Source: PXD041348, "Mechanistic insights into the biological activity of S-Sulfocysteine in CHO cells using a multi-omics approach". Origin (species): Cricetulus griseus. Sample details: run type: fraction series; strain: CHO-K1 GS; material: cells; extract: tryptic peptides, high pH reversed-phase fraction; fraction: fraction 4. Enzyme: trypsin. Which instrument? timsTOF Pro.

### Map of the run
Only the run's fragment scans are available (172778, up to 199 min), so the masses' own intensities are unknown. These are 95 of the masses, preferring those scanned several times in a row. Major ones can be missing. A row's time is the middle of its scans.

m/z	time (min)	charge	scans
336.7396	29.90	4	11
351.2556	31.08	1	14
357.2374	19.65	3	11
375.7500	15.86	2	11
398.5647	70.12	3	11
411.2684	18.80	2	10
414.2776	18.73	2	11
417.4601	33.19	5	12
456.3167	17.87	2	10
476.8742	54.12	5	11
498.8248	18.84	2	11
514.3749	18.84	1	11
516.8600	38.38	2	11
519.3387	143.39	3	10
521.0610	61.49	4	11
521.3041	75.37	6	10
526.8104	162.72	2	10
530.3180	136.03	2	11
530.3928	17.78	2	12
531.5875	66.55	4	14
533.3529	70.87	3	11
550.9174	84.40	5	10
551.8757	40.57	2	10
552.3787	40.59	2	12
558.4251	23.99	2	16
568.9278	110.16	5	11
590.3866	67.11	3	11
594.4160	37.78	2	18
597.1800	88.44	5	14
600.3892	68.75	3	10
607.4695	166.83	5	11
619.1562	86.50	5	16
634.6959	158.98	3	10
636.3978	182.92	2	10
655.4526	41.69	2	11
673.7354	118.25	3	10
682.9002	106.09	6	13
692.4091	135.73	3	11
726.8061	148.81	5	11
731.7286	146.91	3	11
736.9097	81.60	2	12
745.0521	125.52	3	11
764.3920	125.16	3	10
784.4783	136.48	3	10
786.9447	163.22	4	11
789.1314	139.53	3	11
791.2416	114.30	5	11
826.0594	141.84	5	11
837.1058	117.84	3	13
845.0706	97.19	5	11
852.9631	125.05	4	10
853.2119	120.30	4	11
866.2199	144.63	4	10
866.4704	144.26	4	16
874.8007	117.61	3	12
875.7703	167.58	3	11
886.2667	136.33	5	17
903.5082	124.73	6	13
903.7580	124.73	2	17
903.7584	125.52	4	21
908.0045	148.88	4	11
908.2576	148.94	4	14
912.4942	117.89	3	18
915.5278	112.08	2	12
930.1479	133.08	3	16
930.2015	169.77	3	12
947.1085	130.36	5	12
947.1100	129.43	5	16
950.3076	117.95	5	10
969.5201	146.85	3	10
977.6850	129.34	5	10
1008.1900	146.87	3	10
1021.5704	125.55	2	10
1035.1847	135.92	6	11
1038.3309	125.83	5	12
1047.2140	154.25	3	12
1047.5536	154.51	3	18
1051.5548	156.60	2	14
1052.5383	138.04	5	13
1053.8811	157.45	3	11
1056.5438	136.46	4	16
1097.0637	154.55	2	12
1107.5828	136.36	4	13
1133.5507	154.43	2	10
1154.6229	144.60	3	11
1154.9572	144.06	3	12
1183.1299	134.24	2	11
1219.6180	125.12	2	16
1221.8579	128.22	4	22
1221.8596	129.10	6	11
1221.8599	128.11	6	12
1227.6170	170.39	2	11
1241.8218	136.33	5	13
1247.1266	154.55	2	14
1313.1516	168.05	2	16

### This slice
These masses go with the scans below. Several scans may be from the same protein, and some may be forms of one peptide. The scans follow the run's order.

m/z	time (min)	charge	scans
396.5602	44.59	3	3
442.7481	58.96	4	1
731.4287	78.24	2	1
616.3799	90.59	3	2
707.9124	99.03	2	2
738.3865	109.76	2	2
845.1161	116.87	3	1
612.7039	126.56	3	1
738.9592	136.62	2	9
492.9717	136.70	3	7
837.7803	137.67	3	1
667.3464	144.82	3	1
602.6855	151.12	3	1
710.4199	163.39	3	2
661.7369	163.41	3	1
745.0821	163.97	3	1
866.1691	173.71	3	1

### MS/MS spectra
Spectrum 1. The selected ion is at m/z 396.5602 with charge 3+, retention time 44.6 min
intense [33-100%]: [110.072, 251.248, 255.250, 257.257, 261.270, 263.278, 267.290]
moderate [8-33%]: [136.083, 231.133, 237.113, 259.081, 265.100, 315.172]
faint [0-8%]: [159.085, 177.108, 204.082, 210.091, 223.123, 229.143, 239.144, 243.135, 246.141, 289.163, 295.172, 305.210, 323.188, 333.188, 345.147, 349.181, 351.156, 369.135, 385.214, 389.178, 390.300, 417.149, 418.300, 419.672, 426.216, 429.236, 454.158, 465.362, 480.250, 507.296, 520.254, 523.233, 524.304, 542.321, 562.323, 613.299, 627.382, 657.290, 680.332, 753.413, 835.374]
Peptide call: [TMTpro]-ILC[Carbamidomethyl]AHGGR [probable]
Ions assigned: {"110.07": "imm H", "390.30": "a1", "418.30": "b1", "657.29": "y6", "426.22": "y4", "289.16": "y3"}

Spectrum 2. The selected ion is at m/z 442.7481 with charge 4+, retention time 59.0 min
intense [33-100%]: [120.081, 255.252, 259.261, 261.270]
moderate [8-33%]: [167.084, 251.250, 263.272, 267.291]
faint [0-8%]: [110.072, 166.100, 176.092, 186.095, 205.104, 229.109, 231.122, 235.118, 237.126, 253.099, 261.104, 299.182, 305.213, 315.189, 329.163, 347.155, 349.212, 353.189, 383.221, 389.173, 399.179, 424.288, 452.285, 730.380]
Peptide call: unassigned

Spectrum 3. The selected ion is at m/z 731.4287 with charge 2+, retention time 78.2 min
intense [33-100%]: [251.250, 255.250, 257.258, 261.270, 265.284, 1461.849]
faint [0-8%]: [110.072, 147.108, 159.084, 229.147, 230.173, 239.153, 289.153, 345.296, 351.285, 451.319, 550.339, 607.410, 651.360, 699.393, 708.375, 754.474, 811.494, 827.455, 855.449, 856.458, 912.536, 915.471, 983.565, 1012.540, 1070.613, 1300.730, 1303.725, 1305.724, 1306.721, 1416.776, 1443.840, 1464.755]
Peptide call: [TMTpro]-SSATGFGVK[TMTpro] [probable]
Ions assigned: {"1461.85": "prec", "607.41": "y3", "451.32": "y1", "912.54": "y6", "1070.61": "y8", "651.36": "b4", "708.38": "b5", "827.46": "a6", "983.57": "y7", "811.49": "y5", "754.47": "y4", "855.45": "b6"}

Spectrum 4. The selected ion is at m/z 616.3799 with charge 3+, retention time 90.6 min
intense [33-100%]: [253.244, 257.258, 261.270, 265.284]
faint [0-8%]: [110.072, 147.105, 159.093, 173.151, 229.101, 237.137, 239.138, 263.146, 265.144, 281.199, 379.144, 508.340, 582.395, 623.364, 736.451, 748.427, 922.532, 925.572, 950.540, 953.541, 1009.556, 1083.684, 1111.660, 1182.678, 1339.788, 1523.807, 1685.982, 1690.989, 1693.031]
Peptide call: [TMTpro]-K[TMTpro]TSWLDGK[TMTpro] [probable]
Ions assigned: {"159.09": "imm W", "623.36": "y3", "508.34": "y2", "736.45": "y4", "1009.56": "y6", "1083.68": "a4", "1339.79": "b6", "1111.66": "b4", "922.53": "y5"}

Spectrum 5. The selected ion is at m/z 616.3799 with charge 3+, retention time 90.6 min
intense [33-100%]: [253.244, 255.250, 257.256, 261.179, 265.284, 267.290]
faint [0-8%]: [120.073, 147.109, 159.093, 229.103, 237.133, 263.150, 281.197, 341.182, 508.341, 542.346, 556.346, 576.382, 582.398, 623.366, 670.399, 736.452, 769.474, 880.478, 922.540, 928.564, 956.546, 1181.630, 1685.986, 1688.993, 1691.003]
Same precursor as scan 4 and at about the same time. The peaks in common include scan 4's y2, y3, y4 and y5.
Peptide call: [TMTpro]-K[TMTpro]TSWLDGK[TMTpro] [favoured]
Ions assigned: {"159.09": "imm W", "508.34": "y2", "736.45": "y4", "623.37": "y3", "922.54": "y5", "556.35": "b4²⁺", "670.40": "b6²⁺"}

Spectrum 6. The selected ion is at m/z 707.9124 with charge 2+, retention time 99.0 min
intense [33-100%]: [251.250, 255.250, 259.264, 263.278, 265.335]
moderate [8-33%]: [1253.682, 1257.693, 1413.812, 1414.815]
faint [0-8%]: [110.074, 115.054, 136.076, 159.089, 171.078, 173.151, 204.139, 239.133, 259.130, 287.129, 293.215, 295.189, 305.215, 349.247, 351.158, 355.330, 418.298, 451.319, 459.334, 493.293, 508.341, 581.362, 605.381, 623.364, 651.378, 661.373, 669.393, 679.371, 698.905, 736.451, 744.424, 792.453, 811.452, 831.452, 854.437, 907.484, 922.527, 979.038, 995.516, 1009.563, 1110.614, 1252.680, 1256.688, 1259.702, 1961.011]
Compared with scan 4, the neutral mass is about 432.31 Da lighter. Recurring here: that scan's y2, y3, y4, y5 and y6. Moved by the same mass: that scan's b6 to 907.48 (b5 here).
Peptide call: [TMTpro]-TSWLDGK[TMTpro] [probable]
Ions assigned: {"1414.82": "prec", "508.34": "y2", "907.48": "b5", "159.09": "imm W", "736.45": "y4", "623.36": "y3", "679.37": "b3", "451.32": "y1", "1009.56": "y6", "493.29": "b2", "305.22": "cleaved tag", "651.38": "a3", "792.45": "b4", "698.91": "prec-H2O²⁺", "922.53": "y5"}

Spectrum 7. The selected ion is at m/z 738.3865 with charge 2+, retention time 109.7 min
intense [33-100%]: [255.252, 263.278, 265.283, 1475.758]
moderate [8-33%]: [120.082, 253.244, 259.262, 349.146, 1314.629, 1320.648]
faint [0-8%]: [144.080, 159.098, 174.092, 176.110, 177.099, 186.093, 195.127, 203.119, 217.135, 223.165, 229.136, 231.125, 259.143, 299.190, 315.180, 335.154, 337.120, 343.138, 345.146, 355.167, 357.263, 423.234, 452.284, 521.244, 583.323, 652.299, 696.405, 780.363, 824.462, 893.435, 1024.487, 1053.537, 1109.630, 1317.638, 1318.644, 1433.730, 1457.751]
Peptide call: [TMTpro]-FMIQGGDFTR [favoured]
Ions assigned: {"1475.76": "prec", "120.08": "imm F", "423.23": "y3", "583.32": "b2", "696.41": "b3", "1024.49": "y9", "1053.54": "b7", "824.46": "b4", "452.28": "b1", "893.44": "y8", "780.36": "y7", "259.14": "y2-NH3", "652.30": "y6"}

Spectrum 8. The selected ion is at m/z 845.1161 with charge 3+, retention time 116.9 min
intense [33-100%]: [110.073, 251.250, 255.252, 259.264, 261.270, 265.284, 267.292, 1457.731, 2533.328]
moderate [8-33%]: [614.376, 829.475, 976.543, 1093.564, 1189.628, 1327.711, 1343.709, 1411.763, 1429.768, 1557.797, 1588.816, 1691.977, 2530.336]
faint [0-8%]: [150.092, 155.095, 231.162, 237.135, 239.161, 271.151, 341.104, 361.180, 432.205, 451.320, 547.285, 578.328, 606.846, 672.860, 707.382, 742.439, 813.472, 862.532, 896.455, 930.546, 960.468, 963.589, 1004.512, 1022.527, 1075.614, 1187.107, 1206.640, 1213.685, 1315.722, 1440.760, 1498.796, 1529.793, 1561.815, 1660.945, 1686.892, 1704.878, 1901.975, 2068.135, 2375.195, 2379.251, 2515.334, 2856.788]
Peptide call: [TMTpro]-C[Carbamidomethyl]LQSTQAIHDVFSQYK[TMTpro] [secure]
Ions assigned: {"2533.33": "prec", "110.07": "imm H", "1343.71": "b9", "1557.80": "b11", "1327.71": "y8", "976.54": "y5", "829.48": "y4", "1093.56": "b7", "614.38": "y2", "1189.63": "b8-NH3", "1440.76": "y9", "1704.88": "b12", "1206.64": "b8", "451.32": "y1", "578.33": "b2", "1075.61": "y6", "896.46": "b13²⁺", "742.44": "y3", "1901.98": "b14-H2O", "960.47": "b14²⁺", "1022.53": "b6", "1004.51": "b6-H2O"}

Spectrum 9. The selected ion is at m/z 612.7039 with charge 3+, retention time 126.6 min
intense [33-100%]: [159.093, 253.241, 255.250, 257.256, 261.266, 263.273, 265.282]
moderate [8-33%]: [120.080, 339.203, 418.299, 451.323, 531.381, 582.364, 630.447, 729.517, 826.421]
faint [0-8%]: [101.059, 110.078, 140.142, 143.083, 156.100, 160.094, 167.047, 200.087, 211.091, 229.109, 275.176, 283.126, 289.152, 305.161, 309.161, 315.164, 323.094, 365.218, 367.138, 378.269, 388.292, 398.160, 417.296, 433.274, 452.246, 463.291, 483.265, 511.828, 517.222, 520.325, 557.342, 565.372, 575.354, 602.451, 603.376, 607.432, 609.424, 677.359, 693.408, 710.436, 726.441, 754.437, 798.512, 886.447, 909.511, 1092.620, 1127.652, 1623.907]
Peptide call: [TMTpro]-LLVVWNNQNK[TMTpro] [secure]
Ions assigned: {"159.09": "imm W", "630.45": "b3", "531.38": "b2", "451.32": "y1", "418.30": "b1", "729.52": "b4", "565.37": "y2", "693.41": "y3", "602.45": "a3"}

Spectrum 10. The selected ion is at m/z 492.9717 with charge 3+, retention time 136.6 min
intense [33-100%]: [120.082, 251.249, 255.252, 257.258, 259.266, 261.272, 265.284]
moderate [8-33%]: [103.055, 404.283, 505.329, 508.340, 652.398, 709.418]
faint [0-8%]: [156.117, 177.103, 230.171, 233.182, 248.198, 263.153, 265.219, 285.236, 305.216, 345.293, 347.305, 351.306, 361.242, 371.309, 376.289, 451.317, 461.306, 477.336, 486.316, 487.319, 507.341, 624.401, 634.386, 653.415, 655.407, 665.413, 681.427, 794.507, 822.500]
Peptide call: [TMTpro]-VTFGLFGK[TMTpro] [secure]
Ions assigned: {"120.08": "imm F", "709.42": "b4", "508.34": "y2", "505.33": "b2", "404.28": "b1", "652.40": "b3", "624.40": "a3", "376.29": "a1", "487.32": "b2-H2O", "305.22": "cleaved tag", "655.41": "y3", "451.32": "y1", "794.51": "a5", "681.43": "a4", "477.34": "a2", "634.39": "b3-H2O", "822.50": "b5"}

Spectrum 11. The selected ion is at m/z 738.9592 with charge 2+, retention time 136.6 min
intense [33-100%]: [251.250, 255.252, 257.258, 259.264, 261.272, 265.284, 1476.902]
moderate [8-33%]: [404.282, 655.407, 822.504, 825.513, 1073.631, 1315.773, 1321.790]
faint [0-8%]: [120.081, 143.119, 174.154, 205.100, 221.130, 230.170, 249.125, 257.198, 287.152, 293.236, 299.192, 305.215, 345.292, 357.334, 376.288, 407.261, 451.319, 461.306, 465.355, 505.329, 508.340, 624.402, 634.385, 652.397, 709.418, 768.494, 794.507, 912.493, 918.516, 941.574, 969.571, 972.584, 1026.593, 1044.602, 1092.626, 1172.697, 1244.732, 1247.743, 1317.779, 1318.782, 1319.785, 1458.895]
The same neutral mass as scan 10, in a different charge state and at about the same time. Shared peaks include that scan's b1, b2, b3, b4, b5, y1, y2 and y3.
Peptide call: [TMTpro]-VTFGLFGK[TMTpro] [probable]
Ions assigned: {"1476.90": "prec", "1073.63": "y7", "655.41": "y3", "822.50": "b5", "404.28": "b1", "825.51": "y5", "709.42": "b4", "969.57": "b6", "508.34": "y2", "972.58": "y6", "505.33": "b2", "120.08": "imm F", "652.40": "b3", "376.29": "a1", "794.51": "a5", "768.49": "y4", "305.22": "cleaved tag", "1026.59": "b7", "451.32": "y1", "624.40": "a3", "941.57": "a6", "634.39": "b3-H2O"}

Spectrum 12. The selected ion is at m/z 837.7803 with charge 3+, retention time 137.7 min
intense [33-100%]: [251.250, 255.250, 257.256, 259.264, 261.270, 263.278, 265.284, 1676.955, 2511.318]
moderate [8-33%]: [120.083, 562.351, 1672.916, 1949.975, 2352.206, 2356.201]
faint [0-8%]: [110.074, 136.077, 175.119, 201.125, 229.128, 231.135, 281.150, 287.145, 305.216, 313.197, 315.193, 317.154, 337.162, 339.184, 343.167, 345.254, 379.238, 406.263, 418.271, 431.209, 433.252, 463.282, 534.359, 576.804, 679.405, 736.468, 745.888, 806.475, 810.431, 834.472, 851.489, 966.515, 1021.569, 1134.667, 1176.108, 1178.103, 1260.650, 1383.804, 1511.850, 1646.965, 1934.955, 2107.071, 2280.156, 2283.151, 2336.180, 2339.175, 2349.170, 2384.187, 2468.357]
Peptide call: [TMTpro]-TGVPFSQMVFFDDEK[TMTpro]R [probable]
Ions assigned: {"2511.32": "prec", "1949.98": "y13", "562.35": "b3", "120.08": "imm F", "175.12": "y1", "534.36": "a3", "1260.65": "y7", "463.28": "b2", "736.47": "y3", "1021.57": "b7", "406.26": "b1", "834.47": "y4-NH3", "305.22": "cleaved tag", "851.49": "y4", "806.48": "b5", "966.52": "y5", "745.89": "y9²⁺"}

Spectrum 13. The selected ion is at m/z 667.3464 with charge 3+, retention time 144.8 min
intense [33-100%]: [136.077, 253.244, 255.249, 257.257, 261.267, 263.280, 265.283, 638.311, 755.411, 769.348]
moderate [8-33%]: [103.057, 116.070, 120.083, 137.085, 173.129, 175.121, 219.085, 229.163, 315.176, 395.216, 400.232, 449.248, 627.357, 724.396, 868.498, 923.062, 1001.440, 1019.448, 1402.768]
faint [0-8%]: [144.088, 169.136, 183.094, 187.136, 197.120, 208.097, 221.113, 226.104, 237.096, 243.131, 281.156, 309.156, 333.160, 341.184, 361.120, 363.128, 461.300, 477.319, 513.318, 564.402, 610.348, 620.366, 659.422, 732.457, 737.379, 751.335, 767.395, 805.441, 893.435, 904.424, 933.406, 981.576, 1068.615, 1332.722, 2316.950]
Peptide call: [TMTpro]-MSDMYSILQNIPQR [secure]
Ions assigned: {"136.08": "imm Y", "638.31": "b3", "769.35": "b4", "755.41": "y6", "868.50": "y7", "175.12": "y1", "1019.45": "b6", "627.36": "y5", "400.23": "y3", "1001.44": "b6-H2O", "513.32": "y4", "981.58": "y8", "1068.62": "y9", "751.34": "b4-H2O"}

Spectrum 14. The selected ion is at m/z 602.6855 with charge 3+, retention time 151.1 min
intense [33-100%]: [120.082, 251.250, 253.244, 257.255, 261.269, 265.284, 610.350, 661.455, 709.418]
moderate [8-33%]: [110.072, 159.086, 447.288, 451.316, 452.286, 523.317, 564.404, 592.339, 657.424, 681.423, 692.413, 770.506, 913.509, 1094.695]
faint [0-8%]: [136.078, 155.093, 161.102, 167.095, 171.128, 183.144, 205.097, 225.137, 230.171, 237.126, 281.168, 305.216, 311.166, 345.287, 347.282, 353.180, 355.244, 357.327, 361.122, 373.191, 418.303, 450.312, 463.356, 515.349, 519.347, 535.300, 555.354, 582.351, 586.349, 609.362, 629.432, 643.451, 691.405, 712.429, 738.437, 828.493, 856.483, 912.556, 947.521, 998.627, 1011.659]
Peptide call: [TMTpro]-FASVFGTMPLK[TMTpro] [secure]
Ions assigned: {"120.08": "imm F", "709.42": "b4", "610.35": "b3", "661.46": "y3", "564.40": "y2", "451.32": "y1", "592.34": "b3-H2O", "523.32": "b2", "681.42": "a4", "913.51": "b6", "452.29": "b1", "305.22": "cleaved tag", "691.41": "b4-H2O", "856.48": "b5", "582.35": "a3", "828.49": "a5"}

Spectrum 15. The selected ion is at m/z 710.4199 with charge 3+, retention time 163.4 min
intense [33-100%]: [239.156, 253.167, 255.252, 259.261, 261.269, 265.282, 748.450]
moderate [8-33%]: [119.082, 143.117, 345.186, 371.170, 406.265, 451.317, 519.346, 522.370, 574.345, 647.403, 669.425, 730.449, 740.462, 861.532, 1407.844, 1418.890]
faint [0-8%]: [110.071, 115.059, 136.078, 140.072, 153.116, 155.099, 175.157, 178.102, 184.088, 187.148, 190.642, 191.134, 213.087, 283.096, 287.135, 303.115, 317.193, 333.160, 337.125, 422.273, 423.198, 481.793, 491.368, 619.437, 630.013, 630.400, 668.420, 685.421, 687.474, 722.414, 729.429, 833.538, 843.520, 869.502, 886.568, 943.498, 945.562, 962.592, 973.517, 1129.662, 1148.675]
Peptide call: [TMTpro]-TLQTLTQGLEAFAK[TMTpro] [secure]
Ions assigned: {"253.17": "y2-NH3²⁺", "748.45": "b4", "647.40": "b3", "861.53": "b5", "730.45": "b4-H2O", "519.35": "b2", "669.43": "y3", "451.32": "y1", "740.46": "y4", "406.27": "b1", "869.50": "y5", "1129.66": "b8-H2O", "962.59": "b6", "945.56": "b6-NH3", "843.52": "b5-H2O", "833.54": "a5", "287.14": "internal TQG"}

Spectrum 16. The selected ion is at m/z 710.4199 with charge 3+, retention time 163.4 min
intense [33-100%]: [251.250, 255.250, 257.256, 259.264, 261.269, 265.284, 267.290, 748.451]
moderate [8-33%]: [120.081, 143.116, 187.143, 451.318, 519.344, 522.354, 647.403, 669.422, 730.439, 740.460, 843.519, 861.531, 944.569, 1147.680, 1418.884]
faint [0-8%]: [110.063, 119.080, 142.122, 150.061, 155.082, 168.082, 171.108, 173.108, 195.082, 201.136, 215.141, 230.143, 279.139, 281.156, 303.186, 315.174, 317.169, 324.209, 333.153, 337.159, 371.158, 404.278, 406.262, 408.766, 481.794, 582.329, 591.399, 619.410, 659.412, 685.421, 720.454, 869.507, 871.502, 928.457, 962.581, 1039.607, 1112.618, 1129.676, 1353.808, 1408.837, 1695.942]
The same precursor as scan 15 and at about the same time. Recurring here: scan 15's b3, b4, b5, b6, y1, y3, y4 and y5.
Peptide call: [TMTpro]-TLQTLTQGLEAFAK[TMTpro] [secure]
Ions assigned: {"748.45": "b4", "120.08": "imm F", "522.35": "y2", "740.46": "y4", "647.40": "b3", "730.44": "b4-H2O", "669.42": "y3", "861.53": "b5", "451.32": "y1", "944.57": "b6-H2O", "519.34": "b2", "843.52": "b5-H2O", "962.58": "b6", "869.51": "y5", "406.26": "b1", "619.41": "a3", "1039.61": "y7", "720.45": "a4"}

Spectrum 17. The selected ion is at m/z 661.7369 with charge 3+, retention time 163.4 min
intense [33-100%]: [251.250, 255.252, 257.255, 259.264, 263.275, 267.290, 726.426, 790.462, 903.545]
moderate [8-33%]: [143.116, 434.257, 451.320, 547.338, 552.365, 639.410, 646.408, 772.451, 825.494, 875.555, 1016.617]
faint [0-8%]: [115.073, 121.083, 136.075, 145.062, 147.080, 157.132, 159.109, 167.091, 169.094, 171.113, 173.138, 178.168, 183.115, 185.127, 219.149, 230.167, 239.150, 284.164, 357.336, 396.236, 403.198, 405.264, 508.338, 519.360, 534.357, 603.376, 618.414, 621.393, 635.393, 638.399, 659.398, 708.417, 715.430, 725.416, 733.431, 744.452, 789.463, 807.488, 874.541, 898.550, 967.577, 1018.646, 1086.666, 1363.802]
Peptide call: [TMTpro]-EIVSGLLAAVSSTK[TMTpro] [secure]
Ions assigned: {"790.46": "b5", "903.55": "b6", "726.43": "y4", "772.45": "b5-H2O", "547.34": "b2", "646.41": "b3", "1016.62": "b7", "434.26": "b1", "639.41": "y3", "451.32": "y1", "825.49": "y5", "552.37": "y2", "875.56": "a6", "733.43": "b4", "715.43": "b4-H2O", "967.58": "y7", "618.41": "a3", "807.49": "y5-H2O", "708.42": "y4-H2O", "621.39": "y3-H2O", "534.36": "y2-H2O"}

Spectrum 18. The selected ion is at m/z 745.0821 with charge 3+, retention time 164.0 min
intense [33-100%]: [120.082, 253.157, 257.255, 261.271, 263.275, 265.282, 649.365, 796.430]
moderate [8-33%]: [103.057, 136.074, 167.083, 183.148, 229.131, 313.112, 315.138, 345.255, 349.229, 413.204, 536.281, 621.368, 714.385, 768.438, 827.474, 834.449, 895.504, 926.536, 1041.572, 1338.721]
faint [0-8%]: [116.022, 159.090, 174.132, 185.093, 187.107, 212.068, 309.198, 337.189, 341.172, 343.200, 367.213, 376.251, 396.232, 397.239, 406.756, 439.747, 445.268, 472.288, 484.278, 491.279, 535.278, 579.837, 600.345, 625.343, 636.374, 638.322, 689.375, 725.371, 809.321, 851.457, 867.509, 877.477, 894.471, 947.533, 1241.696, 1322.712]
Peptide call: [TMTpro]-AC[Carbamidomethyl]LFVPSIDVLNQSPLR [secure]
Ions assigned: {"120.08": "imm F", "796.43": "b4", "649.37": "b3", "536.28": "b2", "827.47": "y7", "714.39": "y6", "895.50": "b5", "1041.57": "y9", "926.54": "y8", "1338.72": "y12", "621.37": "a3", "413.20": "internal PSID", "768.44": "a4", "877.48": "b5-H2O", "376.25": "b1", "472.29": "y4", "867.51": "a5", "600.35": "y5", "1241.70": "y11"}

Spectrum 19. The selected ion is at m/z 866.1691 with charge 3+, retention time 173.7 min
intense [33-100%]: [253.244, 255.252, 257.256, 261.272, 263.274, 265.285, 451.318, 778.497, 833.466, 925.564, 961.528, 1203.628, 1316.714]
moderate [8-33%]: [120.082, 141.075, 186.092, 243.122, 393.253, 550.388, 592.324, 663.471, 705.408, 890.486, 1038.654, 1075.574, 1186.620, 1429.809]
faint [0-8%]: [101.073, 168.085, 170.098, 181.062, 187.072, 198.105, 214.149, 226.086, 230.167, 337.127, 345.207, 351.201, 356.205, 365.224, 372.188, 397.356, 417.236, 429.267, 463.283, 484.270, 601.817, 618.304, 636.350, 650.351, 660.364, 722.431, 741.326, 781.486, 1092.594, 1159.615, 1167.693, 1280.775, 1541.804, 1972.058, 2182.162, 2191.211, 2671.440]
Peptide call: [TMTpro]-TGEIQGANQLLELFDLVK[TMTpro] [secure]
Ions assigned: {"1203.63": "b9", "1316.71": "b10", "833.47": "b5", "778.50": "y4", "961.53": "b7", "925.56": "y5", "451.32": "y1", "705.41": "b4", "550.39": "y2", "890.49": "b6", "663.47": "y3", "1075.57": "b8", "120.08": "imm F", "592.32": "b3", "1038.65": "y6", "1167.69": "y7", "1541.80": "b12-NH3", "1280.78": "y8", "187.07": "internal GE", "463.28": "b2", "2191.21": "y17"}

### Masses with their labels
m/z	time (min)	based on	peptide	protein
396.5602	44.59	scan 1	[TMTpro]-ILC[Carbamidomethyl]AHGGR	Zc3hav1
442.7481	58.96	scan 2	unassigned	-
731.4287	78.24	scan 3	[TMTpro]-SSATGFGVK[TMTpro]	Zc3hav1
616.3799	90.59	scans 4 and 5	[TMTpro]-K[TMTpro]TSWLDGK[TMTpro]	Ppib
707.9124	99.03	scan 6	[TMTpro]-TSWLDGK[TMTpro]	Ppib
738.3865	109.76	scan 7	[TMTpro]-FMIQGGDFTR (uncertain)	Ppib, if the peptide is right
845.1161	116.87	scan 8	[TMTpro]-C[Carbamidomethyl]LQSTQAIHDVFSQYK[TMTpro]	Setd3
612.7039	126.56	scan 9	[TMTpro]-LLVVWNNQNK[TMTpro]	Ext2
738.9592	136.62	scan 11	[TMTpro]-VTFGLFGK[TMTpro]	Ppib
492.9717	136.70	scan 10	[TMTpro]-VTFGLFGK[TMTpro]	Ppib
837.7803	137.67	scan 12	[TMTpro]-TGVPFSQMVFFDDEK[TMTpro]R	Magnesium-dependent phosphatase 1 (A0A8C2MFV5)
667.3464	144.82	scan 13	[TMTpro]-MSDMYSILQNIPQR	Ext2
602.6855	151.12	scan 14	[TMTpro]-FASVFGTMPLK[TMTpro]	Ext2
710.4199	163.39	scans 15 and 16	[TMTpro]-TLQTLTQGLEAFAK[TMTpro]	Magnesium-dependent phosphatase 1 (A0A8C2MFV5)
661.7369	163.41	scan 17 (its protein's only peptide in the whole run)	[TMTpro]-EIVSGLLAAVSSTK[TMTpro]	Itprid2 (rests on one peptide)
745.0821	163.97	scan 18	[TMTpro]-AC[Carbamidomethyl]LFVPSIDVLNQSPLR	Ext2
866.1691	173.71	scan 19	[TMTpro]-TGEIQGANQLLELFDLVK[TMTpro]	Magnesium-dependent phosphatase 1 (A0A8C2MFV5)

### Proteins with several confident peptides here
- Scans 1 and 3: 2 peptides of Zinc finger CCCH type, antiviral 1 (Zc3hav1, G3HH79). These scans cover residues 13-20 and 486-494 of its 989 residues.
- Scans 4, 6, 10 and 11: 3 peptides of Peptidyl-prolyl cis-trans isomerase (Ppib, G3H533). These scans cover residues 60-67 and 158-165 of its 216 residues. Scans 5 and 7 may belong here too.
- Scans 9, 13, 14 and 18: 4 peptides of Exostosin-2 (Ext2, A0A9J7H1L8). These scans cover residues 150-166, 370-383, 519-528 and 714-724 of its 752 residues.
- Scans 12, 15, 16 and 19: 3 peptides of Magnesium-dependent phosphatase 1 (LOC100758361, A0A8C2MFV5). These scans cover residues 71-88, 111-126 and 146-159 of its 164 residues.